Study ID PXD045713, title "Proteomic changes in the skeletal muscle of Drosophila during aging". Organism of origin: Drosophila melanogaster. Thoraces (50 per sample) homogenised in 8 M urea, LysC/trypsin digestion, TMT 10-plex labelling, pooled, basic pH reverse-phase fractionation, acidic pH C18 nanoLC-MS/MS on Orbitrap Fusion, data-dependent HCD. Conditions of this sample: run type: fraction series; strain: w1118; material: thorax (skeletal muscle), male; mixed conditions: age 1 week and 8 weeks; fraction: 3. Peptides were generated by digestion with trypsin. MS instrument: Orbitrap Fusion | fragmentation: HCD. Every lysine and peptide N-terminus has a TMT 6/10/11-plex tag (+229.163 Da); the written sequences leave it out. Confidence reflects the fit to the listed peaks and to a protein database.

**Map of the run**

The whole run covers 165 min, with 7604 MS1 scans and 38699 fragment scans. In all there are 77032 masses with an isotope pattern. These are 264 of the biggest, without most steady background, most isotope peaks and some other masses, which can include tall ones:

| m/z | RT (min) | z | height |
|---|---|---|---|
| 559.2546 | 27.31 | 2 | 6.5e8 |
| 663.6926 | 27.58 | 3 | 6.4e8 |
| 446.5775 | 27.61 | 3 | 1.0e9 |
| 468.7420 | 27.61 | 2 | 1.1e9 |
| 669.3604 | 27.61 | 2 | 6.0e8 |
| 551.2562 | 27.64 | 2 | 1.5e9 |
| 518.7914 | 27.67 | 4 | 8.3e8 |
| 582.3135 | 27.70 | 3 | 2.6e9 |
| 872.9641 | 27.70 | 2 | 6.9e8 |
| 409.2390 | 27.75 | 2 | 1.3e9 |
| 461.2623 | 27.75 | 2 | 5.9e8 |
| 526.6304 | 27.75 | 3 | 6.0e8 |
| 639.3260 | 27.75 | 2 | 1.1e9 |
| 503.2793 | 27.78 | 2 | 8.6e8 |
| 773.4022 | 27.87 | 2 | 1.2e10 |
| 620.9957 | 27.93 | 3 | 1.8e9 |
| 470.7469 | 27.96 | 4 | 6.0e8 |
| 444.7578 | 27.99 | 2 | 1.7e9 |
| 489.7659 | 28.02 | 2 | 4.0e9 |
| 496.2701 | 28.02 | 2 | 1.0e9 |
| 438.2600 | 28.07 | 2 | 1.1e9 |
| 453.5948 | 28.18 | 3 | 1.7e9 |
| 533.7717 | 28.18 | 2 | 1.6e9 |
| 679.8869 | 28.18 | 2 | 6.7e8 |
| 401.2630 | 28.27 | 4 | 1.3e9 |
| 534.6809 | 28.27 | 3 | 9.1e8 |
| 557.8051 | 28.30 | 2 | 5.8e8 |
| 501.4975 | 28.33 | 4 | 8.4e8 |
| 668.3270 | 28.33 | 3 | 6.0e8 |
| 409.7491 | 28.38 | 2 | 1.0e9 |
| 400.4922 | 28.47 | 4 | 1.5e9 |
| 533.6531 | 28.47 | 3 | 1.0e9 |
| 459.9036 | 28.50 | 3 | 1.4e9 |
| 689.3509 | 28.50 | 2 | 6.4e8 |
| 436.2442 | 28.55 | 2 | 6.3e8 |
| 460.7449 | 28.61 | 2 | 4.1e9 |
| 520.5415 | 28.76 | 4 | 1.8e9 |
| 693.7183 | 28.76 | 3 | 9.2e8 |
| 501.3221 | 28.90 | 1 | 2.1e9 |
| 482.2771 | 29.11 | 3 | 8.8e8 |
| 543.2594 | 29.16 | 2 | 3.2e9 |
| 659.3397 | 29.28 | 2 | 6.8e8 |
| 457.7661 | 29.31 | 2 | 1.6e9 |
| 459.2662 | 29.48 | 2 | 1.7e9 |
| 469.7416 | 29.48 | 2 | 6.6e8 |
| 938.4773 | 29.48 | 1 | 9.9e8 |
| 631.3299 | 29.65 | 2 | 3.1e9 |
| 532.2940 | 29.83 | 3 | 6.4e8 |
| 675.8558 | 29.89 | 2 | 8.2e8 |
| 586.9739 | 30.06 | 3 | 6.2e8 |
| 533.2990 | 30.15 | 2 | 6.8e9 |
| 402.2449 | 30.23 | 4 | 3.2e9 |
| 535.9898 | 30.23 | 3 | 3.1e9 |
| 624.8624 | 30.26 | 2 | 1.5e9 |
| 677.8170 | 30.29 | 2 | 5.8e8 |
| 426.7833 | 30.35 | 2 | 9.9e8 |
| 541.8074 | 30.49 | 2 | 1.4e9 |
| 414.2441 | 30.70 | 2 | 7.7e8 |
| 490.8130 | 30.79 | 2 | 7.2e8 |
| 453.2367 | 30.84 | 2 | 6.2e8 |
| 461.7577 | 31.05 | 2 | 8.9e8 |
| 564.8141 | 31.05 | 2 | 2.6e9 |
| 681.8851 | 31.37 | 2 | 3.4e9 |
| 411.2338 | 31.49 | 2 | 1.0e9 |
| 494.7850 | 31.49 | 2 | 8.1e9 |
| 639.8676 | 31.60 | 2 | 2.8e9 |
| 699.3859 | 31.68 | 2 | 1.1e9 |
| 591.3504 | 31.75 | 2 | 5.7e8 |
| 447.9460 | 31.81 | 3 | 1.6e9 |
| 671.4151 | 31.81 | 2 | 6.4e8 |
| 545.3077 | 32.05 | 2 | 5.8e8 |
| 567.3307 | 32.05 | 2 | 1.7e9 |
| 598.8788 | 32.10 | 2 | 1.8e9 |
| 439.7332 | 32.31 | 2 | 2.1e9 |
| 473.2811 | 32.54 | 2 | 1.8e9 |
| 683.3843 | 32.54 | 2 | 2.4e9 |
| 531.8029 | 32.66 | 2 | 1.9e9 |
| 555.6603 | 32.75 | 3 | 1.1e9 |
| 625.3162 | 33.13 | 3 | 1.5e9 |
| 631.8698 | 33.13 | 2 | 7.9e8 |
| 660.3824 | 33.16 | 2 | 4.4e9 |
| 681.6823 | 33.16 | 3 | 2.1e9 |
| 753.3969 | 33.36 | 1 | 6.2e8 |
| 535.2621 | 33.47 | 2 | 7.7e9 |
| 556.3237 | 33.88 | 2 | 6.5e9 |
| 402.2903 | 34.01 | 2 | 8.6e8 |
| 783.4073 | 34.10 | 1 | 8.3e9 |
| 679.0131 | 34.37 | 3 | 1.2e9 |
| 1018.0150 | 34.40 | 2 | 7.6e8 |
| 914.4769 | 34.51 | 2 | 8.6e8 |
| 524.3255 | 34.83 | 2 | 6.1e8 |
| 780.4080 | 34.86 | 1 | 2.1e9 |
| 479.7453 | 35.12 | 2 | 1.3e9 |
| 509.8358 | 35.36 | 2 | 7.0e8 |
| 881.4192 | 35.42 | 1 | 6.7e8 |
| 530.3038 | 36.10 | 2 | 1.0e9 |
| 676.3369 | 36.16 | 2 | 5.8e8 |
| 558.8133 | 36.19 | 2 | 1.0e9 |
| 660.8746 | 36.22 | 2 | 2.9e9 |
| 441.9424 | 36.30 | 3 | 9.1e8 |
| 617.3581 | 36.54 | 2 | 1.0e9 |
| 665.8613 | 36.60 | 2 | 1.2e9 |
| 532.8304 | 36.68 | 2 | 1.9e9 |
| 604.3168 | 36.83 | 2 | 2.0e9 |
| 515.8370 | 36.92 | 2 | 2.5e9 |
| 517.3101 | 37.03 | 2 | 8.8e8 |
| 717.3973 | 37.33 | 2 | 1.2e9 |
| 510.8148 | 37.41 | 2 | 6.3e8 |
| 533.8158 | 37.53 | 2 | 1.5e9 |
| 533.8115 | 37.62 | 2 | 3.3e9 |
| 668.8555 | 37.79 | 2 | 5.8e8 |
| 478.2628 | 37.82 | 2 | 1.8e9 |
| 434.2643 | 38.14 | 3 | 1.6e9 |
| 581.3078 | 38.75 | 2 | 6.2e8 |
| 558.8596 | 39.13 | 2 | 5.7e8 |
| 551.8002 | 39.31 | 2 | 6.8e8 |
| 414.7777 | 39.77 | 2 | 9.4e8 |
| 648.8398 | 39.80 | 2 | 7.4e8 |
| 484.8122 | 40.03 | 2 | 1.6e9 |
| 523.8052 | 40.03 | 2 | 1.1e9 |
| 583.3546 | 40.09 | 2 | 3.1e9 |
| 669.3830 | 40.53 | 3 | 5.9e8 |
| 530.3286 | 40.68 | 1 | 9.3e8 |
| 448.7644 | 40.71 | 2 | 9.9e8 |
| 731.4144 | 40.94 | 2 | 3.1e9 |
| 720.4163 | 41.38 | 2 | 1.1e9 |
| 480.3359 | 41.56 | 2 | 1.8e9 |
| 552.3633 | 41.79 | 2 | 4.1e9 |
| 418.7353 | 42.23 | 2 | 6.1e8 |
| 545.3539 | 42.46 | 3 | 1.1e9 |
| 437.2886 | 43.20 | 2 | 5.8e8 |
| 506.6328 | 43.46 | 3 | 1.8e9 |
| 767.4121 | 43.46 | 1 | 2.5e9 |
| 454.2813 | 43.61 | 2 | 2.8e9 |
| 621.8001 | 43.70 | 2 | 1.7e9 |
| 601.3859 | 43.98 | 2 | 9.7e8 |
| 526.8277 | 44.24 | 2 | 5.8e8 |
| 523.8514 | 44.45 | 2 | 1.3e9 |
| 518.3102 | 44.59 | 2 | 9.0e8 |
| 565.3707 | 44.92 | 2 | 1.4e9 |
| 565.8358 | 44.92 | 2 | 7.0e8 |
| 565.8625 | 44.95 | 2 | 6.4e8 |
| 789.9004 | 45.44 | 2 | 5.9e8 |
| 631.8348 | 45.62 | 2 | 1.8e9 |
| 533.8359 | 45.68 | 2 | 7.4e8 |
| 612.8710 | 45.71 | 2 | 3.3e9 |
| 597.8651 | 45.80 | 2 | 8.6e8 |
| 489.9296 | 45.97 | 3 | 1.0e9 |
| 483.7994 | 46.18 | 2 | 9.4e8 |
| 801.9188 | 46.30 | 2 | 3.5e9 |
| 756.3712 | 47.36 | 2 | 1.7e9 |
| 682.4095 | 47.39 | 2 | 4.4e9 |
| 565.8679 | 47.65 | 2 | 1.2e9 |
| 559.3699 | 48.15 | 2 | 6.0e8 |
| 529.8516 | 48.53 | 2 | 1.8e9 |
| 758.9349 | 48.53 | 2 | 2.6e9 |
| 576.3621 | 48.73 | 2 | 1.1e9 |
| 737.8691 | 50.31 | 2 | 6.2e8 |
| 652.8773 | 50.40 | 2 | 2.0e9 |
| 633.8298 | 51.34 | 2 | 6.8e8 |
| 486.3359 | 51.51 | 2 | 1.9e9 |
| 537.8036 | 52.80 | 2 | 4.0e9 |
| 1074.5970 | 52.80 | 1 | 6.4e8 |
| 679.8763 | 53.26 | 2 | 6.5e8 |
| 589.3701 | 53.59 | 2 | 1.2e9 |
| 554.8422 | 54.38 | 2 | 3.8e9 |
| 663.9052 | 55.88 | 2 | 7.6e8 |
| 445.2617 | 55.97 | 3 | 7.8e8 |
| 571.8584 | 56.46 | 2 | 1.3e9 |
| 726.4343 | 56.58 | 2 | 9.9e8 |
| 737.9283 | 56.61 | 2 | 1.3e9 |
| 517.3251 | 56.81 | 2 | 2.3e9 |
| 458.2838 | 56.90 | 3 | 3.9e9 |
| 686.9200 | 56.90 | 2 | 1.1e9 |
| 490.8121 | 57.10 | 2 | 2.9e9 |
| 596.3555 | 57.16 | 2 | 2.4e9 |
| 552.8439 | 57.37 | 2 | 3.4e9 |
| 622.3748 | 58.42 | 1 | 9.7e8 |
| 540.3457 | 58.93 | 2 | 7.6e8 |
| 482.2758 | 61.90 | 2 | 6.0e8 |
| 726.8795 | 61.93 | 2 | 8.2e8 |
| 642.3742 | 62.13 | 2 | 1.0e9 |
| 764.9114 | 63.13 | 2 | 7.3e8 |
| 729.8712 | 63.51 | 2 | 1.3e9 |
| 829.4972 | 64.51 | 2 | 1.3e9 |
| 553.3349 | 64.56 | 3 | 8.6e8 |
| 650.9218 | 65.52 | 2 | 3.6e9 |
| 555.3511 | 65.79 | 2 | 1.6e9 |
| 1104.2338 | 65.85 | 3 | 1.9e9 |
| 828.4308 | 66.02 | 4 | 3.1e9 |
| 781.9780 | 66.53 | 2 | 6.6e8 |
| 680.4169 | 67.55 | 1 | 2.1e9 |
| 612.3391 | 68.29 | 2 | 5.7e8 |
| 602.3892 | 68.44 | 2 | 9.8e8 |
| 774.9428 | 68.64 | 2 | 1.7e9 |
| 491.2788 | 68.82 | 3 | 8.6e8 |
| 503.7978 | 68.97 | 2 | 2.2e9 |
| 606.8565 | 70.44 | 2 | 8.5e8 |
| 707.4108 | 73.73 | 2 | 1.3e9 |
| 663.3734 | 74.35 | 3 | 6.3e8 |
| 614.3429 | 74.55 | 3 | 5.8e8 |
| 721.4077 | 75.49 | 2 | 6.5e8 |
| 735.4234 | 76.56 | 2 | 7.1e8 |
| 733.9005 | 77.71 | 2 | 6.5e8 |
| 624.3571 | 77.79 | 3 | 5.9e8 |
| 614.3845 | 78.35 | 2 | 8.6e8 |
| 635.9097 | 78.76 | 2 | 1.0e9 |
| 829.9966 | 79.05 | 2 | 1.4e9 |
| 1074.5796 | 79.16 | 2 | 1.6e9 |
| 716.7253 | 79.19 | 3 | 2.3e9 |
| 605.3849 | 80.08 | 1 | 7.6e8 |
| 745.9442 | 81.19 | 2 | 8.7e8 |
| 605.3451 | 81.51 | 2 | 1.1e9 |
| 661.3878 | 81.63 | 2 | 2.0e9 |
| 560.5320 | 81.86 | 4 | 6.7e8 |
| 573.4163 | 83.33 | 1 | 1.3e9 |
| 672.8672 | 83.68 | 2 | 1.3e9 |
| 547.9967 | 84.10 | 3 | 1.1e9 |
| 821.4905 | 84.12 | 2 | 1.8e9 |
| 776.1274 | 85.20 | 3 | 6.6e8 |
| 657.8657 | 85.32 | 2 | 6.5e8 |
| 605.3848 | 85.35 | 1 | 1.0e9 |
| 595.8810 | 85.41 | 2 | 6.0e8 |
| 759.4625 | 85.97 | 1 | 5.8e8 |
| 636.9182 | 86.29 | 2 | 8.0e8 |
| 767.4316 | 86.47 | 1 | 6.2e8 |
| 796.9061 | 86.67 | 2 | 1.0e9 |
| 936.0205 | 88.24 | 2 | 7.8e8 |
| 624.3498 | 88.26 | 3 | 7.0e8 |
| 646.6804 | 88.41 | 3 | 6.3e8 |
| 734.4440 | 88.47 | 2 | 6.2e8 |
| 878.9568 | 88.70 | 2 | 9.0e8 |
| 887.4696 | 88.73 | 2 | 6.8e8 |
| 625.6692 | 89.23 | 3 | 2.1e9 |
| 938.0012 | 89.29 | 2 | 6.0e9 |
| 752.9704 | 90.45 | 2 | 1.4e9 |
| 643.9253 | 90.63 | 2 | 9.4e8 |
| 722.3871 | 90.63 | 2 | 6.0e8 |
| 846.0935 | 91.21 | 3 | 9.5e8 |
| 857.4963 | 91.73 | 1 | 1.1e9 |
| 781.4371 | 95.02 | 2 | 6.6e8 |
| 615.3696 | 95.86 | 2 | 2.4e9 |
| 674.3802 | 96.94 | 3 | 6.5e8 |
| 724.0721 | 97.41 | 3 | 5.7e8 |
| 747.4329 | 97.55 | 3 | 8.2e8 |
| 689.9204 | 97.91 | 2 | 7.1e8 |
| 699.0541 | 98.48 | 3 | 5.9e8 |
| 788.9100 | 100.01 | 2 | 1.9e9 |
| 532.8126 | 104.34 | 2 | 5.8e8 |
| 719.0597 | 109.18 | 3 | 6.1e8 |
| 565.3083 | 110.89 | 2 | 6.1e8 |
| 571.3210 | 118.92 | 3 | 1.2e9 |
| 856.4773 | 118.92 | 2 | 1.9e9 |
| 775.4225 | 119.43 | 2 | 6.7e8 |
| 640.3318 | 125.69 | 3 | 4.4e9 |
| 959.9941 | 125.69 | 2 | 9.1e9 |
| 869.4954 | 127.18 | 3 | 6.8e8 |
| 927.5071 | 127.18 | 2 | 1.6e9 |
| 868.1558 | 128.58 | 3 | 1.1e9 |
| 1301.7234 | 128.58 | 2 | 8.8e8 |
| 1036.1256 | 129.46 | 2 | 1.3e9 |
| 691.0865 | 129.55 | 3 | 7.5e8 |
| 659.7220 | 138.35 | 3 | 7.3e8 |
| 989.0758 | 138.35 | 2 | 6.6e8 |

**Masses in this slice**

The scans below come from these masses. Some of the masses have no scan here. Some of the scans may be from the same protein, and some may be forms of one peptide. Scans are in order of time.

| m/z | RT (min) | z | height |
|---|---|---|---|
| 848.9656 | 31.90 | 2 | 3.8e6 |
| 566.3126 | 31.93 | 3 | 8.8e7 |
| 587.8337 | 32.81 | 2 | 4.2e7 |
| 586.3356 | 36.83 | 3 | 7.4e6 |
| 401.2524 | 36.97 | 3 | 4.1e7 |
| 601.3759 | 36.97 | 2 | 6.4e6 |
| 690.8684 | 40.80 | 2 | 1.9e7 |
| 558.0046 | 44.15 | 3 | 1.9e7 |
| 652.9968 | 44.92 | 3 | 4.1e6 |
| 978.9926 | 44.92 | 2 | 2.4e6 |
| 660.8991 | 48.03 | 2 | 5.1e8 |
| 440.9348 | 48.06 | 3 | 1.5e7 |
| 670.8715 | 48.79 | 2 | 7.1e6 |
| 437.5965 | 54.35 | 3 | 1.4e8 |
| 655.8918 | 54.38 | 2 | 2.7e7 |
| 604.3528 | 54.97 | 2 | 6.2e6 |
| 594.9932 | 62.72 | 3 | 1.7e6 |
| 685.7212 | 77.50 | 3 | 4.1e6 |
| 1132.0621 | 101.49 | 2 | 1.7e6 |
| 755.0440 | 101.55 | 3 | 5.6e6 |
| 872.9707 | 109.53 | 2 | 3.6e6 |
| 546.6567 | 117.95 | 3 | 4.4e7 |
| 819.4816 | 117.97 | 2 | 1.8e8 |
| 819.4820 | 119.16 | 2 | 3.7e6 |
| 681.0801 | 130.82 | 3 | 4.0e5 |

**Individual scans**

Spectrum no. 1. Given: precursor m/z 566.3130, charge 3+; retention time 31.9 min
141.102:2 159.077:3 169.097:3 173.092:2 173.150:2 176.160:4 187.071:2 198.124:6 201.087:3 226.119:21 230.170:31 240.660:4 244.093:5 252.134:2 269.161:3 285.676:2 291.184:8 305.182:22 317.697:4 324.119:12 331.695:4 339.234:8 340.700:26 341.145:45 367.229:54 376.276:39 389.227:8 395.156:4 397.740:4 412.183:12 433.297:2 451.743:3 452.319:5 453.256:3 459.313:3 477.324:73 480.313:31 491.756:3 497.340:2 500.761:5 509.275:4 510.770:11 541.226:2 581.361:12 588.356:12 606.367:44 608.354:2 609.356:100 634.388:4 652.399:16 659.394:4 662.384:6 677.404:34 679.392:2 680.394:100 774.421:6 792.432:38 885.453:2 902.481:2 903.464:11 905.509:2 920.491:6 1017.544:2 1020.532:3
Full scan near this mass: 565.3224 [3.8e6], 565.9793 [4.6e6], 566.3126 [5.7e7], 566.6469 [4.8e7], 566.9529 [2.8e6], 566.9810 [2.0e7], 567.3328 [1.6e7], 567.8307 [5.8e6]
Fragment matches: 141.10: internal AP-CO, 159.08: internal DA-CO, 169.10: internal AP, 173.09: internal EA-CO, 187.07: internal DA, 198.12: internal PQ-CO, 201.09: internal EA, 226.12: internal PQ, 230.17: intact tag, 240.66: b2++, 244.09: internal QD, 305.18: b3++, 331.70: b4-H2O++, 339.23: a1+, 340.70: b4++, 341.15: internal PQD, 367.23: b1+, 376.28: y1+, 389.23: b5++, 412.18: internal APQD, 451.74: y6-H2O++, 452.32: a2+, 453.26: b6++, 459.31: y2-H2O+, 477.32: y2+, 480.31: b2+, 500.76: y7-NH3++, 509.28: y7++, 510.77: b7++, 541.23: internal PQDAE, 581.36: a3+, 588.36: y3-H2O+, 606.37: y3+, 609.36: b3+, 652.40: a4+, 659.39: y4-H2O+, 662.38: b4-H2O+, 677.40: y4+, 680.39: b4+, 774.42: y5-H2O+, 792.43: y5+, 902.48: y6-H2O+, 903.46: y6-NH3+, 905.51: b6+, 920.49: y6+, 1017.54: y7+, 1020.53: b7+
Top hit: HLEAPQDAETK
P(correct): 0.99
Protein: Inositol oxygenase (Miox, Q9VTU9)

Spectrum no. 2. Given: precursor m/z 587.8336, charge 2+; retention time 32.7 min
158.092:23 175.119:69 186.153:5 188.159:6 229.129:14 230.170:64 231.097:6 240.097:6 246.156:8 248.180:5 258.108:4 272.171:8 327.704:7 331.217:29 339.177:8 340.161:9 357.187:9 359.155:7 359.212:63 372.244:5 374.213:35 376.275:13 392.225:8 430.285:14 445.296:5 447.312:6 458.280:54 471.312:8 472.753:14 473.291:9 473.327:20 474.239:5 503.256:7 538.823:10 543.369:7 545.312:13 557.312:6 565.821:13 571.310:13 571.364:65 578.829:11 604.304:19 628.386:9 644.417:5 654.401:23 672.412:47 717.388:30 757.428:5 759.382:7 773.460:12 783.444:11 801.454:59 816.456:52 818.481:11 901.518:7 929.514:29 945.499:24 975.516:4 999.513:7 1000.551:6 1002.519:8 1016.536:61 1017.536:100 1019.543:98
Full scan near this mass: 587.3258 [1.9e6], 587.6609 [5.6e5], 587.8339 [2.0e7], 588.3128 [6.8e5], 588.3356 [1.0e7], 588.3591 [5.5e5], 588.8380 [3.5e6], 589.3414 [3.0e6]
Fragment matches: 158.09: y1-NH3+, 175.12: y1+, 229.13: y2-NH3+, 230.17: intact tag, 231.10: internal TE, 240.10: internal EQ-H2O, 246.16: y2+, 258.11: internal EQ, 331.22: a1+, 357.19: y3-NH3+, 359.16: internal TEQ, 359.21: b1+, 374.21: y3+, 430.29: a2+, 458.28: b2+, 503.26: y4+, 543.37: a3+, 571.36: b3+, 578.83: prec-H2O++, 604.30: y5+, 644.42: a4+, 654.40: b4-H2O+, 672.41: b4+, 717.39: y6+, 773.46: a5+, 783.44: b5-H2O+, 801.45: b5+, 816.46: y7+, 901.52: a6+, 929.51: b6+, 1000.55: b7+
Top hit: EVLTEQAR
P(correct): 0.99
Protein: Tubulin-specific chaperone A (Tbca, Q9V9U7)

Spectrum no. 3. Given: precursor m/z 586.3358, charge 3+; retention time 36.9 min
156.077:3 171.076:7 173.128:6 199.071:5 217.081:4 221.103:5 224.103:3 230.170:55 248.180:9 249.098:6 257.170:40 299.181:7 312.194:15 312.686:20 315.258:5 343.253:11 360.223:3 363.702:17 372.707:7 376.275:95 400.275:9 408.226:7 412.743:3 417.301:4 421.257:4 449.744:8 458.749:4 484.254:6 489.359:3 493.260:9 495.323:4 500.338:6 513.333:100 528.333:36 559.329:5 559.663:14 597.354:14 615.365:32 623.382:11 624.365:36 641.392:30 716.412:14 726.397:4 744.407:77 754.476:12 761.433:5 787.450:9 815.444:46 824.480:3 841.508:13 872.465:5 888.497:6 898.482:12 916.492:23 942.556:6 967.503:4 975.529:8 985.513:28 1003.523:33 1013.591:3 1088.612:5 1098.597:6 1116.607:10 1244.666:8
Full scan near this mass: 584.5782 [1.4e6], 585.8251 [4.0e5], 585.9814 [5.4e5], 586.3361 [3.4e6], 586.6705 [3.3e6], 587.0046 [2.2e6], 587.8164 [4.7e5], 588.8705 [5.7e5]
Fragment matches: 199.07: internal SE-H2O, 217.08: internal SE, 230.17: intact tag, 257.17: y2++, 312.69: y3-NH3++, 315.26: a1+, 343.25: b1+, 376.28: y1+, 400.28: b2+, 412.74: y5-NH3++, 421.26: y5++, 495.32: y2-H2O+, 500.34: a3+, 513.33: y2+, 528.33: b3+, 597.35: b4-H2O+, 615.37: b4+, 623.38: y3-H2O+, 624.37: y3-NH3+, 641.39: y3+, 716.41: a5+, 726.40: b5-H2O+, 744.41: b5+, 754.48: y4+, 787.45: a6+, 815.44: b6+, 824.48: y5-NH3+, 841.51: y5+, 888.50: a7+, 898.48: b7-H2O+, 916.49: b7+, 942.56: y6+, 975.53: a8+, 985.51: b8-H2O+, 1003.52: b8+, 1013.59: y7+, 1088.61: a9+, 1098.60: b9-H2O+, 1116.61: b9+, 1244.67: b10+
Top hit: LGQSEATSLQHK
P(correct): 0.99
Protein: transketolase (Tkt, Q9VHN7)

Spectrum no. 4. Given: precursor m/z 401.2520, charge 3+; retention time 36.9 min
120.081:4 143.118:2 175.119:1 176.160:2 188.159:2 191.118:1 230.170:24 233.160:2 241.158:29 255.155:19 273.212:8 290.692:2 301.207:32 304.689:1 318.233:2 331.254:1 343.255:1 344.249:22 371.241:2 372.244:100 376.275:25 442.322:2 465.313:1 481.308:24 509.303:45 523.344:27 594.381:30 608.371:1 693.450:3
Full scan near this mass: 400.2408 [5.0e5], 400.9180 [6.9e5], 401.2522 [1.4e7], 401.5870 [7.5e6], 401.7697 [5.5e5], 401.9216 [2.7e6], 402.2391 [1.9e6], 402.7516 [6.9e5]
Fragment matches: 120.08: imm(F), 230.17: intact tag, 255.16: b3++, 273.21: a1+, 301.21: b1+, 304.69: b4++, 344.25: a2+, 372.24: b2+, 376.28: y1+, 481.31: a3+, 509.30: b3+, 523.34: y2+, 594.38: y3+, 608.37: b4+, 693.45: y4+
Top hit: AAHVAFK
P(correct): 0.99
Protein: Gag protein (gag, O01350)

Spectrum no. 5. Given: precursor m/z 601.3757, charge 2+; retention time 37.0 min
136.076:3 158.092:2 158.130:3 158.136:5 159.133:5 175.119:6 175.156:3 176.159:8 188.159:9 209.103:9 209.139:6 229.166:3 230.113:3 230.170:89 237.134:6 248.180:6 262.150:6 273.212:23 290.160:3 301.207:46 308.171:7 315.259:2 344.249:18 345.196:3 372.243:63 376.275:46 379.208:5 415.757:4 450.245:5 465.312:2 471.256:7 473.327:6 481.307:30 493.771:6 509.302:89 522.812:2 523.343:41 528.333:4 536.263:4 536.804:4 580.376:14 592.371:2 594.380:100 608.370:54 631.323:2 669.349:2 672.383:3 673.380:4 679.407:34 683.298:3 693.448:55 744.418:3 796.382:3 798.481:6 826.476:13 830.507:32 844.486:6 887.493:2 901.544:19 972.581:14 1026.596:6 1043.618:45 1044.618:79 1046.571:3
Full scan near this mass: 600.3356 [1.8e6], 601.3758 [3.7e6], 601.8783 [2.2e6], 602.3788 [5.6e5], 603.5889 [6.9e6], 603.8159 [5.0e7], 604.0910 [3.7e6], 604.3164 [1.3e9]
The same neutral mass as scan 4, at another charge and at about the same time. Shared peaks include that scan's b1+, b2+, b3+, b4+, y1+, y2+, y3+ and y4+.
Fragment matches: 209.10: internal AH, 209.14: internal HV-CO, 230.17: intact tag, 237.13: internal HV, 273.21: a1+, 301.21: b1+, 308.17: internal AHV, 344.25: a2+, 372.24: b2+, 376.28: y1+, 379.21: internal AHVA, 415.76: y5++, 481.31: a3+, 509.30: b3+, 523.34: y2+, 580.38: a4+, 592.37: prec-H2O++, 594.38: y3+, 608.37: b4+, 679.41: b5+, 693.45: y4+, 798.48: a6+, 826.48: b6+, 830.51: y5+, 901.54: y6+
Top hit: AAHVAFK
P(correct): 0.99
Protein: Gag protein (gag, O01350)

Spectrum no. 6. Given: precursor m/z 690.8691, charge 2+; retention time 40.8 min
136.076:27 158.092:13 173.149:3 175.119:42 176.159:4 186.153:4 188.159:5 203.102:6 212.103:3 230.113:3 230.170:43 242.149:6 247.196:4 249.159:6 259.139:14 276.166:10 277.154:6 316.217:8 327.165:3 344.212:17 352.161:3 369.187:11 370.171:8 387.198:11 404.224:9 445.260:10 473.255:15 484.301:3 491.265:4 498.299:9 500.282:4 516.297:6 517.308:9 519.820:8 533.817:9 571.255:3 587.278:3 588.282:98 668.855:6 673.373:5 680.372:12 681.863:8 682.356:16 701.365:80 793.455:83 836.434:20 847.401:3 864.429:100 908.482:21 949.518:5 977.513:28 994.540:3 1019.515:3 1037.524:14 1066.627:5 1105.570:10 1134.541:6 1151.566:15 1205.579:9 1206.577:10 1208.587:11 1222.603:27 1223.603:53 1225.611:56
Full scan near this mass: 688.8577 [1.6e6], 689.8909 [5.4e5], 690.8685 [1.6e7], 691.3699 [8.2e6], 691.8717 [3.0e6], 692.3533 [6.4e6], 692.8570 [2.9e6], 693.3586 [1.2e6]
Fragment matches: 136.08: imm(Y), 158.09: y1-NH3+, 175.12: y1+, 212.10: internal QT-H2O, 230.11: internal QT, 230.17: intact tag, 242.15: internal IQ, 249.16: internal LY-CO, 259.14: y2-NH3+, 276.17: y2+, 277.15: internal LY, 316.22: a1+, 344.21: b1+, 387.20: y3-NH3+, 404.22: y3+, 445.26: a2+, 473.26: b2+, 500.28: y4-NH3+, 517.31: y4+, 571.26: b3-NH3+, 588.28: b3+, 673.37: a4+, 680.37: y5+, 681.86: prec-H2O++, 682.36: prec-NH3++, 701.37: b4+, 793.46: y6+, 836.43: a5+, 847.40: b5-NH3+, 864.43: b5+, 908.48: y7+, 949.52: a6+, 977.51: b6+, 1019.52: y8-H2O+, 1037.52: y8+, 1105.57: b7+
Top hit: NEDLYIQTR
P(correct): 0.99
Protein: Acetylcholine receptor subunit beta-like 1 (nAChRbeta1, P04755)

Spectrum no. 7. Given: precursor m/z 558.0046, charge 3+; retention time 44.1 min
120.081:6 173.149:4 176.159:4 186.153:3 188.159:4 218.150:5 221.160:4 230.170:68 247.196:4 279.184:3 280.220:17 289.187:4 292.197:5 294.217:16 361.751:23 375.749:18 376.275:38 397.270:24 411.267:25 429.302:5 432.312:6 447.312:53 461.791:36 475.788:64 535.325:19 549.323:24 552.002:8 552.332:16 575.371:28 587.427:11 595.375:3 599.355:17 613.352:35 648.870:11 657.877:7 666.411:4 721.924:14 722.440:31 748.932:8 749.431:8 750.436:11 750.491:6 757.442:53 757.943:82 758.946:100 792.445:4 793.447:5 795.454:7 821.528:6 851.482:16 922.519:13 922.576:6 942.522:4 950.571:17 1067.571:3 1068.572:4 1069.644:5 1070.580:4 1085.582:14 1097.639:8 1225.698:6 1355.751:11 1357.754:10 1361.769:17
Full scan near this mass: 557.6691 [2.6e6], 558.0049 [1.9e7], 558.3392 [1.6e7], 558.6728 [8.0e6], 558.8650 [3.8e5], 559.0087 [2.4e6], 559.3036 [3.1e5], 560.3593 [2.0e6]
Fragment matches: 120.08: imm(F), 230.17: intact tag, 294.22: b1++, 375.75: b2++, 376.28: y1+, 411.27: b3++, 429.30: y2-H2O+, 447.31: y2+, 475.79: b4++, 549.32: b5++, 552.00: prec-H2O+++, 552.33: prec-NH3+++, 575.37: y3+, 587.43: b1+, 613.35: b6++, 648.87: b7++, 722.44: y4+, 750.49: b2+, 821.53: b3+, 851.48: y5+, 922.52: y6+, 922.58: a4+, 950.57: b4+, 1067.57: y7-H2O+, 1068.57: y7-H2O+ isotope, 1069.64: a5+, 1085.58: y7+, 1097.64: b5+, 1225.70: b6+
Top hit: KYAEFQAK
P(correct): 0.99
Protein: Elongation factor 1-gamma (eEF1gamma, Q9NJH0)

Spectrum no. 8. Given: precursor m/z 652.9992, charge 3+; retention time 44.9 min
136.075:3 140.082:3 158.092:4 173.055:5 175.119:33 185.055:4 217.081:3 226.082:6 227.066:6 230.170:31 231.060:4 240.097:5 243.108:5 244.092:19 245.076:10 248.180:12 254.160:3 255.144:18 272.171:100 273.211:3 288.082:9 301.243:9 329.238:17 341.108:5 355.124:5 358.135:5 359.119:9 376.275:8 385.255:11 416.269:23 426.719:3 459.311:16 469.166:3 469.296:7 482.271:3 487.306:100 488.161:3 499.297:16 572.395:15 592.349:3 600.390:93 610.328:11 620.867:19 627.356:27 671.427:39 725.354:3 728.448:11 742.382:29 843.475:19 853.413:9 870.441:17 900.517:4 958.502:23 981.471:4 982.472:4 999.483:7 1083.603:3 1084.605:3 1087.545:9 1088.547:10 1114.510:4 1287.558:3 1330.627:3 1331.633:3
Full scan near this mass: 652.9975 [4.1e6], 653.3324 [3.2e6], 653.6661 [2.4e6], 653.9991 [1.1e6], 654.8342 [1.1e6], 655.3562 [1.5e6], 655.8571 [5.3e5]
Fragment matches: 158.09: y1-NH3+, 173.06: internal GD, 175.12: y1+, 217.08: internal DE-CO, 227.07: internal DE-H2O, 230.17: intact tag, 231.06: internal DD, 243.11: internal QN, 244.09: internal QD, 245.08: internal DE, 254.16: y2-H2O+, 255.14: y2-NH3+, 272.17: y2+, 288.08: internal GDD, 301.24: a1+, 329.24: b1+, 358.14: internal DQN, 359.12: internal AGDD, 385.26: y3+, 416.27: b2+, 426.72: y7-H2O++, 459.31: a3+, 469.30: b3-H2O+, 482.27: y4-NH3+, 487.31: b3+, 488.16: internal DDEQ, 499.30: y4+, 572.40: a4+, 600.39: b4+, 610.33: y5-NH3+, 627.36: y5+, 671.43: b5+, 725.35: y6-NH3+, 728.45: b6+, 742.38: y6+, 843.48: b7+, 853.41: y7-NH3+, 870.44: y7+, 958.50: b8+, 981.47: y8-H2O+, 982.47: y8-H2O+ isotope, 999.48: y8+, 1087.55: b9+, 1088.55: b9+ isotope, 1114.51: y9+, 1330.63: b11+, 1331.63: b11+ isotope
Top hit: VSAIAGDDEQDQNIPR
P(correct): 0.99
Protein: Fragile X messenger ribonucleoprotein 1 homolog (Fmr1, Q9NFU0)

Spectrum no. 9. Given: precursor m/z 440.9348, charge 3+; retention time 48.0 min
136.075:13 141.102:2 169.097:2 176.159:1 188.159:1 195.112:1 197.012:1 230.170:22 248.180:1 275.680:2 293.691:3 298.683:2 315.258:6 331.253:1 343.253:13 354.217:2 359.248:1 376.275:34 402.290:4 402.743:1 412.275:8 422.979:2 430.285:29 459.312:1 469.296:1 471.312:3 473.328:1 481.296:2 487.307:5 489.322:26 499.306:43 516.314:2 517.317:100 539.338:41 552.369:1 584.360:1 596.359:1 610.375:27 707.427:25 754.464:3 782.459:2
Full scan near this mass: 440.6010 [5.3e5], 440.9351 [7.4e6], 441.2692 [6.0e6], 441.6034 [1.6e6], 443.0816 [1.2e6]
Fragment matches: 136.08: imm(Y), 141.10: internal PA-CO, 169.10: internal PA, 195.11: internal PP, 230.17: intact tag, 315.26: a1+, 343.25: b1+, 354.22: y4++, 359.25: y1-NH3+, 376.28: y1+, 402.29: a2+, 402.74: y5++, 412.28: b2-H2O+, 430.29: b2+, 489.32: a3+, 499.31: b3-H2O+, 517.32: b3+, 539.34: y2+, 596.36: b4-H2O+, 610.38: y3+, 707.43: y4+, 754.46: a6+, 782.46: b6+
Top hit: LSSPPAYK
P(correct): 0.99
Protein: transketolase (Tkt, Q9VHN7)

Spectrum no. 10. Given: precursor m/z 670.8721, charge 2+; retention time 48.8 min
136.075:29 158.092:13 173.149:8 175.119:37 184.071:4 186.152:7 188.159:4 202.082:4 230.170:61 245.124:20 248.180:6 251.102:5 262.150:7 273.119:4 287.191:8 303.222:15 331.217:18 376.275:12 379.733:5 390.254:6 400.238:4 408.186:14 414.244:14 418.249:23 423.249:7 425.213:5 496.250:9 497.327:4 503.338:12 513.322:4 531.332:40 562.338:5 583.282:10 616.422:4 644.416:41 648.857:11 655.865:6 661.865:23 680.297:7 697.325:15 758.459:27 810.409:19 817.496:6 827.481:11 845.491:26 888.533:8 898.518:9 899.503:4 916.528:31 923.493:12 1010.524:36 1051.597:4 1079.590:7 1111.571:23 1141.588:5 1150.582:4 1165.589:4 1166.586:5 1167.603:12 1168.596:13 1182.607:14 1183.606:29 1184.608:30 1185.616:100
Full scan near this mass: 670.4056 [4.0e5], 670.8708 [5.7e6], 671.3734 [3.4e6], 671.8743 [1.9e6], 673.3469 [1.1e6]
Fragment matches: 136.08: imm(Y), 158.09: y1-NH3+, 175.12: y1+, 184.07: internal NS-H2O, 202.08: internal NS, 230.17: intact tag, 245.12: y2-NH3+, 251.10: internal YS, 262.15: y2+, 273.12: internal NSA, 303.22: a1+, 331.22: b1+, 390.25: a2+, 400.24: b2-H2O+, 408.19: y3-NH3+, 418.25: b2+, 425.21: y3+, 496.25: y4+, 503.34: a3+, 513.32: b3-H2O+, 531.33: b3+, 583.28: y5+, 616.42: a4+, 644.42: b4+, 661.87: prec-H2O++, 680.30: y6-NH3+, 697.33: y6+, 758.46: b5+, 810.41: y7+, 817.50: a6+, 827.48: b6-H2O+, 845.49: b6+, 888.53: a7+, 898.52: b7-H2O+, 899.50: b7-NH3+, 916.53: b7+, 923.49: y8+, 1010.52: y9+, 1051.60: a8+, 1079.59: b8+
Top hit: TSLLNSAYSR
P(correct): 0.99
Protein: Aminopeptidase (CG5839, Q8SWX4)

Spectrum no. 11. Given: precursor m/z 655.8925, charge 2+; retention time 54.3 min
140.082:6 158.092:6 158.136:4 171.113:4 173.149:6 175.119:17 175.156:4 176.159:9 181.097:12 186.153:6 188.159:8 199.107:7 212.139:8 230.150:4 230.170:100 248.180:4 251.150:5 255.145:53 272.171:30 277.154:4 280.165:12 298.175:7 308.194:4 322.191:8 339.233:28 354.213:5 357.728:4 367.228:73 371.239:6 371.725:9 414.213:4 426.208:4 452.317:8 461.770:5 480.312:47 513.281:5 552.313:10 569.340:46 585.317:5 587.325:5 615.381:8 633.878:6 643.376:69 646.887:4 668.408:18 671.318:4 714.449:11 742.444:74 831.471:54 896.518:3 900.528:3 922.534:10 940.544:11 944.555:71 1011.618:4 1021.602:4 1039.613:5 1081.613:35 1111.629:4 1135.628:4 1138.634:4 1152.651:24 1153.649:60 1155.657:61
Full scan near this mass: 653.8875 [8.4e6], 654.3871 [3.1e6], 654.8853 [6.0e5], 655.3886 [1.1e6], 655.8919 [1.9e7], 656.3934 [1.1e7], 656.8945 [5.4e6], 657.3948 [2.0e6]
Fragment matches: 158.09: y1-NH3+, 171.11: internal PT-CO, 175.12: y1+, 181.10: internal PT-H2O, 199.11: internal PT, 230.17: intact tag, 255.15: y2-NH3+, 272.17: y2+, 277.15: internal LY, 280.17: internal VPT-H2O, 298.18: internal VPT, 339.23: a1+, 354.21: y3-NH3+, 367.23: b1+, 371.24: y3+, 371.73: b4++, 452.32: a2+, 461.77: b6-H2O++, 480.31: b2+, 552.31: y5-NH3+, 569.34: y5+, 615.38: a3+, 643.38: b3+, 646.89: prec-H2O++, 668.41: y6+, 714.45: a4+, 742.44: b4+, 831.47: y7+, 922.53: b6-H2O+, 940.54: b6+, 944.56: y8+, 1011.62: a7+, 1021.60: b7-H2O+, 1039.61: b7+
Top hit: HLYVPTVPR
P(correct): 0.99
Protein: transketolase (Tkt, Q9VHN7)

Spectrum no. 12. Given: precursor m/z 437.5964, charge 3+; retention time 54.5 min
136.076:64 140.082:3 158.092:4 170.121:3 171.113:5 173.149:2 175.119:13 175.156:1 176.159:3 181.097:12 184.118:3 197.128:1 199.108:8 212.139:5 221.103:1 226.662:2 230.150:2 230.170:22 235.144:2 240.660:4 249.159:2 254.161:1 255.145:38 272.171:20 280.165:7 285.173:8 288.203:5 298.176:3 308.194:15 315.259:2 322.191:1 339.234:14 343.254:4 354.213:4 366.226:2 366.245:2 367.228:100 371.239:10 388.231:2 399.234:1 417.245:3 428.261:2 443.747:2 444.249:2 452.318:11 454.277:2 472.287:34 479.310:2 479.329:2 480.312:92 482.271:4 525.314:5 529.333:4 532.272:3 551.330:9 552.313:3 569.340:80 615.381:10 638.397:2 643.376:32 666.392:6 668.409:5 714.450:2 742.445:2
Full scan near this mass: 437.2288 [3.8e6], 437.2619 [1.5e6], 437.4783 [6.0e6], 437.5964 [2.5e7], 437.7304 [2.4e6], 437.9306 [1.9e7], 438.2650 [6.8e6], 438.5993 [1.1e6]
The same neutral mass as scan 11, in a different charge state and at about the same time. Recurring here: that scan's b2+, b3+, b4+, y1+, y2+, y3+, y5+ and y6+.
Fragment matches: 136.08: imm(Y), 158.09: y1-NH3+, 171.11: internal PT-CO, 175.12: y1+, 181.10: internal PT-H2O, 184.12: b1++, 197.13: internal VP, 199.11: internal PT, 230.17: intact tag, 240.66: b2++, 254.16: y2-H2O+, 255.15: y2-NH3+, 272.17: y2+, 280.17: internal VPT-H2O, 285.17: y5++, 298.18: internal VPT, 322.19: b3++, 339.23: a1+, 354.21: y3-NH3+, 367.23: b1+, 371.24: y3+, 452.32: a2+, 454.28: y4-H2O+, 472.29: y4+, 480.31: b2+, 551.33: y5-H2O+, 552.31: y5-NH3+, 569.34: y5+, 615.38: a3+, 643.38: b3+, 668.41: y6+, 714.45: a4+, 742.45: b4+
Top hit: HLYVPTVPR
P(correct): 0.99
Protein: transketolase (Tkt, Q9VHN7)

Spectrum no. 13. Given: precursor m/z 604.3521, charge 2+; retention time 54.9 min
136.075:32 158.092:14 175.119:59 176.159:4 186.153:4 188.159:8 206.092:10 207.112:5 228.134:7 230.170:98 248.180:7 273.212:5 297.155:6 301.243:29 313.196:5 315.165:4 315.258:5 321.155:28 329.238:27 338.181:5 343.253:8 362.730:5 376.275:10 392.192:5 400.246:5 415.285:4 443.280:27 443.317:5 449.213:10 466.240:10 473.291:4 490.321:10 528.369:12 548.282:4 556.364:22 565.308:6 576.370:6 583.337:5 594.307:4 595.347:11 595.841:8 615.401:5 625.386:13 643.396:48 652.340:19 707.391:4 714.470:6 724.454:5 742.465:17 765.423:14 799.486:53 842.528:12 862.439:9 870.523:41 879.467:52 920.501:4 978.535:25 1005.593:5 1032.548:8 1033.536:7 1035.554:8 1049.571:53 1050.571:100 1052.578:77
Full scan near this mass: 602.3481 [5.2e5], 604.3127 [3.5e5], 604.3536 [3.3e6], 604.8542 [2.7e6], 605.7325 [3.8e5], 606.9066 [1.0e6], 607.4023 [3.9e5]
Fragment matches: 136.08: imm(Y), 158.09: y1-NH3+, 175.12: y1+, 228.13: internal NL, 230.17: intact tag, 297.16: internal NLS-H2O, 301.24: a1+, 315.17: internal NLS, 321.16: y2-NH3+, 329.24: b1+, 338.18: y2+, 392.19: y3-NH3+, 415.29: a2+, 443.28: b2+, 449.21: y4-NH3+, 466.24: y4+, 528.37: a3+, 548.28: y5-NH3+, 556.36: b3+, 565.31: y5+, 595.35: prec-H2O++, 595.84: prec-NH3++, 615.40: a4+, 625.39: b4-H2O+, 643.40: b4+, 652.34: y6+, 714.47: a5+, 724.45: b5-H2O+, 742.47: b5+, 765.42: y7+, 799.49: b6+, 842.53: a7+, 862.44: y8-NH3+, 870.52: b7+, 879.47: y8+
Top hit: VNLSVGAYR
P(correct): 0.99
Protein: Aspartate aminotransferase, cytoplasmic (Got1, Q8IHB4)

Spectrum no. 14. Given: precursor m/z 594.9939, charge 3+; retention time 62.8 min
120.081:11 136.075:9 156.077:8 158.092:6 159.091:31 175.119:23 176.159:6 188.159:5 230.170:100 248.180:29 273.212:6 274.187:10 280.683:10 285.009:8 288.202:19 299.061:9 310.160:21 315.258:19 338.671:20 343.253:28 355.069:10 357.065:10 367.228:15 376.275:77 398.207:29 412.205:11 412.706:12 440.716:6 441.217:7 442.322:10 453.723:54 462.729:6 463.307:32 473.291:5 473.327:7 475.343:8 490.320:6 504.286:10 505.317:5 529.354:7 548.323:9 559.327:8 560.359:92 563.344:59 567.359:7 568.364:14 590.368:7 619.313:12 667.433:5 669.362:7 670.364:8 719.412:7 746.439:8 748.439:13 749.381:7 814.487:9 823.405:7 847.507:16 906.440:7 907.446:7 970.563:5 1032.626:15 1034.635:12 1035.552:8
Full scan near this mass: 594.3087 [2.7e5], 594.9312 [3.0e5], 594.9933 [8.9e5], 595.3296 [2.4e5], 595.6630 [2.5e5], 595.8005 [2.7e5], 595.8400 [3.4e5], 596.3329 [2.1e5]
Fragment matches: 120.08: imm(F), 159.09: imm(W), 230.17: intact tag, 280.68: y3++, 310.16: b3++, 338.67: b4++, 367.23: b1+, 376.28: y1+, 412.21: b5++, 412.71: b5++ isotope, 453.72: b6-H2O++, 462.73: b6++, 463.31: y2+, 504.29: b2+, 560.36: y3+, 619.31: b3+, 746.44: y4+, 823.41: b5+, 906.44: b6-H2O+, 907.45: b6-H2O+ isotope
Top hit: HHDGFTLWPSK
P(correct): 0.99
Protein: Putative alpha-L-fucosidase (Fuca, Q9VTJ4)

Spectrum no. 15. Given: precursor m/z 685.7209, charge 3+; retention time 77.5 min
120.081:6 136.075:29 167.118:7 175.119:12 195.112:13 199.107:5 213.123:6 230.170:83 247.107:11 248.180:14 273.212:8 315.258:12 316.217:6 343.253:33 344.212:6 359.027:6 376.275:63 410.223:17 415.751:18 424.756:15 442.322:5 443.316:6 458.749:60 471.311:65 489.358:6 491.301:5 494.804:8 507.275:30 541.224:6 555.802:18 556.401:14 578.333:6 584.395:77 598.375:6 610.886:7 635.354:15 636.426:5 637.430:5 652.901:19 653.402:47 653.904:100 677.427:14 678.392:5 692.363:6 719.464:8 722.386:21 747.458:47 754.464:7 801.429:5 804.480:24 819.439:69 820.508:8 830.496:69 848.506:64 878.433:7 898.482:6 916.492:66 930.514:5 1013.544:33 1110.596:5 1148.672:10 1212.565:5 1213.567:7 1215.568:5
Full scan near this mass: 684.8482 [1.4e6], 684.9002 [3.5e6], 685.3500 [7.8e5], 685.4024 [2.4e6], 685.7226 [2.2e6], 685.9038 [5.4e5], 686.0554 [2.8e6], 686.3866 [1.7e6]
Fragment matches: 136.08: imm(Y), 167.12: internal PP-CO, 195.11: internal PP, 199.11: internal TP, 230.17: intact tag, 315.26: a1+, 343.25: b1+, 376.28: y1+, 410.22: y6++, 443.32: a2+, 458.75: y7++, 471.31: b2+, 491.30: y2+, 507.28: y8++, 541.22: internal PPSGSD, 555.80: y9++, 556.40: a3+, 578.33: y3+, 584.40: b3+, 635.35: y4+, 719.46: a4+, 722.39: y5+, 747.46: b4+, 801.43: y6-H2O+, 819.44: y6+, 820.51: a5+, 830.50: b5-H2O+, 848.51: b5+, 898.48: y7-H2O+, 916.49: y7+, 1013.54: y8+, 1110.60: y9+
Top hit: LQIYTPPPPPSGSDK
P(correct): 0.99
Protein: Large ribosomal subunit protein mL62 (CG6094, A0AQ14)

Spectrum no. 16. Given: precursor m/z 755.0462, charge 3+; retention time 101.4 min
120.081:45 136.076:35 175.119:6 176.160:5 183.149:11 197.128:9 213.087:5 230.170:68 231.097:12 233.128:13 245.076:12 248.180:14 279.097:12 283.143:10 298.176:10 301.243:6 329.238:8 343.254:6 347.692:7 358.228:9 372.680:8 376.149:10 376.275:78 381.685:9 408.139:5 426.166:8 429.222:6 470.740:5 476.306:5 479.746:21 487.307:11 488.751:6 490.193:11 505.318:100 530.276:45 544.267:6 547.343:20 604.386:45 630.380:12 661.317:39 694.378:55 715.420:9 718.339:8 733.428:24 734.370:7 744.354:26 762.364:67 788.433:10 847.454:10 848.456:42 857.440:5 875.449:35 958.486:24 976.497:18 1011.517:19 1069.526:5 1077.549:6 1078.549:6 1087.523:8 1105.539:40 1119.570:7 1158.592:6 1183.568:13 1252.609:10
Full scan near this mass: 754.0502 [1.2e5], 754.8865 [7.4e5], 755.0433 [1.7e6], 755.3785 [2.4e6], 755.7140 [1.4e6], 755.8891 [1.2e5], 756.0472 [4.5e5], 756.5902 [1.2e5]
Fragment matches: 120.08: imm(F), 136.08: imm(Y), 213.09: internal TE-H2O, 230.17: intact tag, 231.10: internal TE, 245.08: internal DE, 279.10: internal YD, 358.23: b1+, 376.28: y1+, 408.14: internal YDE, 426.17: internal FYD, 487.31: y2-H2O+, 505.32: y2+, 530.28: b3+, 604.39: y3+, 661.32: b4+, 715.42: y4-H2O+, 733.43: y4+, 734.37: a5+, 744.35: b5-H2O+, 762.36: b5+, 847.45: a6+, 848.46: y5+, 857.44: b6-H2O+, 875.45: b6+, 958.49: b7-H2O+, 976.50: b7+, 1011.52: y6+, 1077.55: a8+, 1078.55: a8+ isotope, 1087.52: b8-H2O+, 1105.54: b8+, 1158.59: y7+, 1252.61: b9+
Top hit: QGDMTLTEFYDEVEK
P(correct): 0.99
Protein: Gag protein (gag, O01350)

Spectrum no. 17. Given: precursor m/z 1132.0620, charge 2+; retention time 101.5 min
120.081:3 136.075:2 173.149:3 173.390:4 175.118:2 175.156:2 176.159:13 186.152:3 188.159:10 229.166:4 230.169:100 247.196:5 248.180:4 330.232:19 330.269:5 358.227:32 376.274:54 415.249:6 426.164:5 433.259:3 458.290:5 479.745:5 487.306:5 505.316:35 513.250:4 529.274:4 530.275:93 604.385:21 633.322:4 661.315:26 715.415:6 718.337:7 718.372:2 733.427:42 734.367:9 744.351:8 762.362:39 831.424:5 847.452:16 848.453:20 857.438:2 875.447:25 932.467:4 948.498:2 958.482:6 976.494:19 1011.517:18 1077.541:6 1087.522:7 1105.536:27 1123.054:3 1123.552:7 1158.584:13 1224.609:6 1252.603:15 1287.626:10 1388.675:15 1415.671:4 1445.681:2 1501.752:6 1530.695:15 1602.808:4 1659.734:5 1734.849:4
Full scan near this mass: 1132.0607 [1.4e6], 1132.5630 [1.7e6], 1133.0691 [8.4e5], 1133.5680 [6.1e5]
Same neutral mass as scan 16, at another charge and at about the same time. The peaks in common include scan 16's b9+, y1+, y2+, y3+, y4+, y5+, y6+ and y7+.
Fragment matches: 120.08: imm(F), 136.08: imm(Y), 230.17: intact tag, 330.23: a1+, 358.23: b1+, 376.27: y1+, 415.25: b2+, 426.16: internal FYD, 487.31: y2-H2O+, 505.32: y2+, 513.25: b3-NH3+, 530.28: b3+, 604.39: y3+, 633.32: a4+, 661.32: b4+, 715.42: y4-H2O+, 733.43: y4+, 734.37: a5+, 744.35: b5-H2O+, 762.36: b5+, 831.42: y5-NH3+, 847.45: a6+, 848.45: y5+, 857.44: b6-H2O+, 875.45: b6+, 948.50: a7+, 958.48: b7-H2O+, 976.49: b7+, 1011.52: y6+, 1077.54: a8+, 1087.52: b8-H2O+, 1105.54: b8+, 1123.05: prec-H2O++, 1123.55: prec-NH3++, 1158.58: y7+, 1224.61: a9+, 1252.60: b9+, 1287.63: y8+, 1388.68: y9+, 1415.67: b10+, 1501.75: y10+, 1530.70: b11+, 1602.81: y11+, 1659.73: b12+
Top hit: QGDMTLTEFYDEVEK
P(correct): 0.99
Protein: Gag protein (gag, O01350)

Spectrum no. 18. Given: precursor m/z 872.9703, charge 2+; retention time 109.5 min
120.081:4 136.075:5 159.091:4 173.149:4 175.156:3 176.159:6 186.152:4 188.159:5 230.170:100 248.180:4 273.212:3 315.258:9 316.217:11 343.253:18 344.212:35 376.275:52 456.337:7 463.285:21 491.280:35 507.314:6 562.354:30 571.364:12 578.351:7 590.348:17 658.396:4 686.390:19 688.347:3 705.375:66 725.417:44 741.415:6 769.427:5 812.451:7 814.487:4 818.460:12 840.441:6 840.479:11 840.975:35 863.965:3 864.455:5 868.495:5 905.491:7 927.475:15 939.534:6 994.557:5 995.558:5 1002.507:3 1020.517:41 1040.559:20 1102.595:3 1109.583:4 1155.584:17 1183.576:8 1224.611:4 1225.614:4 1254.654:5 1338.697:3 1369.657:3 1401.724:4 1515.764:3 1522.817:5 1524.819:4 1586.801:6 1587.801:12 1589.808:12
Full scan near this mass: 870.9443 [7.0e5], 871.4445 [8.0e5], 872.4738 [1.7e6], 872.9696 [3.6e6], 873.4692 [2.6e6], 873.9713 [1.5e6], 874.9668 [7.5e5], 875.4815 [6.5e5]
Fragment matches: 120.08: imm(F), 136.08: imm(Y), 159.09: imm(W), 230.17: intact tag, 316.22: a1+, 344.21: b1+, 376.28: y1+, 463.29: a2+, 491.28: b2+, 562.35: y2+, 590.35: b3+, 688.35: b4-NH3+, 705.38: b4+, 725.42: y3+, 818.46: b5+, 840.44: y4+, 863.97: prec-H2O++, 864.46: prec-NH3++, 905.49: b6+, 927.48: y5+, 1002.51: b7-H2O+, 1020.52: b7+, 1040.56: y6+, 1155.58: y7+, 1183.58: b8+, 1254.65: y8+, 1369.66: b9+, 1401.72: y9+
Top hit: NFVDLSDYWK
P(correct): 0.99
Protein: Acetylcholine receptor subunit beta-like 1 (nAChRbeta1, P04755)

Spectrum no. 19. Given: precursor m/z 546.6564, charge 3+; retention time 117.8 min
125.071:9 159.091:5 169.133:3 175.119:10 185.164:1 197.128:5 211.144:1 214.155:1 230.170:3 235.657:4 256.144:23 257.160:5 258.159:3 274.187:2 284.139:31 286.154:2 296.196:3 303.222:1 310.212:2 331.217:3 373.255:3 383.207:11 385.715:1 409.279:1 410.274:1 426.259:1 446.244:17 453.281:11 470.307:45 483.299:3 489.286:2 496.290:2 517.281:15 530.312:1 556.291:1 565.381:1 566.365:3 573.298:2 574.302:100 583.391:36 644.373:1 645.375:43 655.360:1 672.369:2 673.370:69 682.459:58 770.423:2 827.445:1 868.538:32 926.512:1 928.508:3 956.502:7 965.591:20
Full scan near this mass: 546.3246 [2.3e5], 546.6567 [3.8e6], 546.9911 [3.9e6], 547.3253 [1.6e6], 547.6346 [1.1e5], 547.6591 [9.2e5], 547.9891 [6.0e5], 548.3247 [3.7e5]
Fragment matches: 159.09: imm(W), 169.13: internal VP-CO, 175.12: y1+, 197.13: internal VP, 211.14: internal LP, 230.17: intact tag, 235.66: y4++, 256.14: internal PW-CO, 257.16: y2-NH3+, 258.16: internal WV-CO, 274.19: y2+, 284.14: internal PW, 286.15: internal WV, 296.20: internal PVV, 303.22: a1+, 310.21: internal VLP, 331.22: b1+, 373.26: y3+, 383.21: internal VPW, 409.28: internal VLPV, 426.26: y7-NH3++, 446.24: b2+, 453.28: y4-NH3+, 470.31: y4+, 483.30: y8++, 489.29: a3+, 496.29: internal PWVL, 517.28: b3+, 556.29: b4-H2O+, 566.37: y5-NH3+, 574.30: b4+, 583.39: y5+, 645.38: y12-H2O++, 655.36: b5-H2O+, 673.37: b5+, 682.46: y6+, 770.42: b6+, 868.54: y7+, 928.51: a7+, 956.50: b7+, 965.59: y8+
Top hit: TDAGVPWVLPVVR
P(correct): 0.99
Protein: Aspartate aminotransferase, cytoplasmic (Got1, Q8IHB4)

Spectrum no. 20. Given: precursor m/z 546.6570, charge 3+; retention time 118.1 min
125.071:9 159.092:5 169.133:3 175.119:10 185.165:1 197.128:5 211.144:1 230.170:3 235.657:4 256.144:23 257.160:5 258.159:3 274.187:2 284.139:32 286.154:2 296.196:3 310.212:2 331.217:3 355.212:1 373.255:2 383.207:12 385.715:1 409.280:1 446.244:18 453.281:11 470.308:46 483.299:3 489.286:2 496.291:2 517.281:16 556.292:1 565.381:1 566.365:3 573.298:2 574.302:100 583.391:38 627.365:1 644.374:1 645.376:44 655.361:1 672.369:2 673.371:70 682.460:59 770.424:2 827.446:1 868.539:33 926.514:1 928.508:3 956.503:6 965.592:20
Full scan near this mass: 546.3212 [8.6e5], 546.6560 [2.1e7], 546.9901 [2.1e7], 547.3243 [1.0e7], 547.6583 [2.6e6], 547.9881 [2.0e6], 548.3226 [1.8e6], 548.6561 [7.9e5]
Same precursor as scan 19 and at about the same time. Recurring here: that scan's y3+, y4+, y4++, y5+, y6+, y7+, y8+ and y8++.
Fragment matches: 159.09: imm(W), 169.13: internal VP-CO, 175.12: y1+, 197.13: internal VP, 211.14: internal LP, 230.17: intact tag, 235.66: y4++, 256.14: internal PW-CO, 257.16: y2-NH3+, 258.16: internal WV-CO, 274.19: y2+, 284.14: internal PW, 286.15: internal WV, 296.20: internal PVV, 310.21: internal VLP, 331.22: b1+, 373.26: y3+, 383.21: internal VPW, 409.28: internal VLPV, 446.24: b2+, 453.28: y4-NH3+, 470.31: y4+, 483.30: y8++, 489.29: a3+, 496.29: internal PWVL, 517.28: b3+, 556.29: b4-H2O+, 566.37: y5-NH3+, 574.30: b4+, 583.39: y5+, 645.38: y12-H2O++, 655.36: b5-H2O+, 673.37: b5+, 682.46: y6+, 770.42: b6+, 868.54: y7+, 928.51: a7+, 956.50: b7+, 965.59: y8+
Top hit: TDAGVPWVLPVVR
P(correct): 0.99
Protein: Aspartate aminotransferase, cytoplasmic (Got1, Q8IHB4)

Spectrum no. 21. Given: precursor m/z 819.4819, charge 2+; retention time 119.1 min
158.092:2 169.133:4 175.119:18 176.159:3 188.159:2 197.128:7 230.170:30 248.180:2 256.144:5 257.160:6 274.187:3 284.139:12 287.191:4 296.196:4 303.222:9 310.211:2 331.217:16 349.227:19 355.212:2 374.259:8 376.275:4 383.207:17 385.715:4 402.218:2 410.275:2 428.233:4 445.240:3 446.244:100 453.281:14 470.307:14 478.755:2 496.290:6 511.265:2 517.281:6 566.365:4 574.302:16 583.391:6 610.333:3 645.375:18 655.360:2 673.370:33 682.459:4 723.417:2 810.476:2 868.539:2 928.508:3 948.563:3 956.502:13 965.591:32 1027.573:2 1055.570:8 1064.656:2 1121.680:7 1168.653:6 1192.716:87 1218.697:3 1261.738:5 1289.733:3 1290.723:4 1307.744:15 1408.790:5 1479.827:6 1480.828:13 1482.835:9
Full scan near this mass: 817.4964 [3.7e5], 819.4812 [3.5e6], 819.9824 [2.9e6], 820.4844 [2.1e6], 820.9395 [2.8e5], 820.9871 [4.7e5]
The same neutral mass as scan 20, in a different charge state. The peaks in common include that scan's b7+, y1+, y2+, y4+, y5+, y6+, y7+ and y8+.
Fragment matches: 158.09: y1-NH3+, 169.13: internal VP-CO, 175.12: y1+, 197.13: internal VP, 230.17: intact tag, 256.14: internal PW-CO, 257.16: y2-NH3+, 274.19: y2+, 284.14: internal PW, 296.20: internal PVV, 303.22: a1+, 310.21: internal VLP, 331.22: b1+, 383.21: internal VPW, 428.23: b2-H2O+, 446.24: b2+, 453.28: y4-NH3+, 470.31: y4+, 496.29: internal PWVL, 517.28: b3+, 566.37: y5-NH3+, 574.30: b4+, 583.39: y5+, 645.38: y12-H2O++, 655.36: b5-H2O+, 673.37: b5+, 682.46: y6+, 810.48: prec-H2O++, 868.54: y7+, 928.51: a7+, 948.56: y8-NH3+, 956.50: b7+, 965.59: y8+, 1027.57: a8+, 1055.57: b8+, 1064.66: y9+, 1121.68: y10+, 1168.65: b9+, 1192.72: y11+, 1289.73: y12-H2O+, 1290.72: y12-NH3+, 1307.74: y12+
Top hit: TDAGVPWVLPVVR
P(correct): 0.99
Protein: Aspartate aminotransferase, cytoplasmic (Got1, Q8IHB4)

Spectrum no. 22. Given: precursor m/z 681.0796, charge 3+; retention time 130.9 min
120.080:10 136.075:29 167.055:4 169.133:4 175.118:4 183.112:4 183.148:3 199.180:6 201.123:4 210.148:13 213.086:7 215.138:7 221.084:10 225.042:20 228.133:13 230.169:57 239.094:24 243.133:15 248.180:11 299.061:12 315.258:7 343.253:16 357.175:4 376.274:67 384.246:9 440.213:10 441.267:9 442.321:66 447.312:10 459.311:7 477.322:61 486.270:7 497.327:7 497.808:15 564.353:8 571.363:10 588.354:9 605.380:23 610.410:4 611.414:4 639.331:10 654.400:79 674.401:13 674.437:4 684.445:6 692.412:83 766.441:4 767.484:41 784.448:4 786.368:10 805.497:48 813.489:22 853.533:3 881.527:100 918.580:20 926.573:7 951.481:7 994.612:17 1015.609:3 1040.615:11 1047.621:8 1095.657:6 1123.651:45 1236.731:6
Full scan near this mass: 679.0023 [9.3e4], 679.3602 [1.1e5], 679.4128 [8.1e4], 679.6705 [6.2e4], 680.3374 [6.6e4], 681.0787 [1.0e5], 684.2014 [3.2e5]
Fragment matches: 183.11: internal IS-H2O, 201.12: internal IS, 213.09: internal PD, 215.14: internal LE-CO, 228.13: internal LN, 230.17: intact tag, 243.13: internal LE, 315.26: a1+, 343.25: b1+, 357.18: internal NLE, 376.27: y1+, 440.21: internal PDLN, 442.32: b2+, 459.31: y2-H2O+, 477.32: y2+, 588.35: y3-NH3+, 605.38: y3+, 654.40: b4+, 674.40: y4-H2O+, 692.41: y4+, 767.48: b5+, 805.50: y5+, 853.53: a6+, 881.53: b6+, 918.58: y6+, 994.61: b7+, 1047.62: y7+, 1095.66: a8+, 1123.65: b8+, 1236.73: b9+
Top hit: LVPDLNLEIISQTK
P(correct): 0.99
Protein: Ubiquitin-like modifier-activating enzyme ATG7 (Atg7, Q7JY94)

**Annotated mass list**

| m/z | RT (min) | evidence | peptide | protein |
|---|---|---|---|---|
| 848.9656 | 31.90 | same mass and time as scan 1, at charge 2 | HLEAPQDAETK | Miox |
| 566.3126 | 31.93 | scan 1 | HLEAPQDAETK | Miox |
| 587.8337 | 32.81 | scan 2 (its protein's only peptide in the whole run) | EVLTEQAR | Tbca (rests on one peptide) |
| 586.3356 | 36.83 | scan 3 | LGQSEATSLQHK | Tkt |
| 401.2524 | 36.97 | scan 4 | AAHVAFK | gag |
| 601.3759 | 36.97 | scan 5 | AAHVAFK | gag |
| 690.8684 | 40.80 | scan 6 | NEDLYIQTR | nAChRbeta1 |
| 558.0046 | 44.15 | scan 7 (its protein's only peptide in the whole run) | KYAEFQAK | eEF1gamma (rests on one peptide) |
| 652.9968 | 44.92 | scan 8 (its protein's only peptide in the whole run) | VSAIAGDDEQDQNIPR | Fmr1 (rests on one peptide) |
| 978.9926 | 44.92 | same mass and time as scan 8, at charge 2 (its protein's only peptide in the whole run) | VSAIAGDDEQDQNIPR | Fmr1 (rests on one peptide) |
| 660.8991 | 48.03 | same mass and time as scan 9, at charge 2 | LSSPPAYK | Tkt |
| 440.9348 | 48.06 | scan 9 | LSSPPAYK | Tkt |
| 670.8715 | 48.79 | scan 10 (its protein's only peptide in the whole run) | TSLLNSAYSR | Aminopeptidase (Q8SWX4) (rests on one peptide) |
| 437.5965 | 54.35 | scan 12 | HLYVPTVPR | Tkt |
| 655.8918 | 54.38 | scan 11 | HLYVPTVPR | Tkt |
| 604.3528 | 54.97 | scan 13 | VNLSVGAYR | Got1 |
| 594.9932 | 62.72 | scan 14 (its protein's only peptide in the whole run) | HHDGFTLWPSK | Fuca (rests on one peptide) |
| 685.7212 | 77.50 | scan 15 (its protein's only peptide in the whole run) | LQIYTPPPPPSGSDK | Large ribosomal subunit protein mL62 (A0AQ14) (rests on one peptide) |
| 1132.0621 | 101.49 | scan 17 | QGDMTLTEFYDEVEK | gag |
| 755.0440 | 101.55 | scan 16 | QGDMTLTEFYDEVEK | gag |
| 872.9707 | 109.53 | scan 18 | NFVDLSDYWK | nAChRbeta1 |
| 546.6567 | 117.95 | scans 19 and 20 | TDAGVPWVLPVVR | Got1 |
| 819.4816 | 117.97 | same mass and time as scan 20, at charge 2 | TDAGVPWVLPVVR | Got1 |
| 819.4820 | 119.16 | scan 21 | TDAGVPWVLPVVR | Got1 |
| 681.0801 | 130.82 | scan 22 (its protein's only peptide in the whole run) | LVPDLNLEIISQTK | Atg7 (rests on one peptide) |

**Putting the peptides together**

- Scans 3, 9, 11 and 12: 3 peptides of transketolase (Tkt, Q9VHN7). These scans cover residues 186-197, 307-314 and 590-598 of its 626 residues.
- Scans 4, 5, 16 and 17: 2 peptides of Gag protein (gag, O01350). These scans cover residues 135-141 and 209-223 of its 497 residues.
- Scans 6 and 18: 2 peptides of Acetylcholine receptor subunit beta-like 1 (nAChRbeta1, P04755). These scans cover residues 189-198 and 461-469 of its 521 residues.
- Scans 13, 19, 20 and 21: 2 peptides of Aspartate aminotransferase, cytoplasmic (Got1, Q8IHB4). These scans cover residues 63-84 of its 448 residues.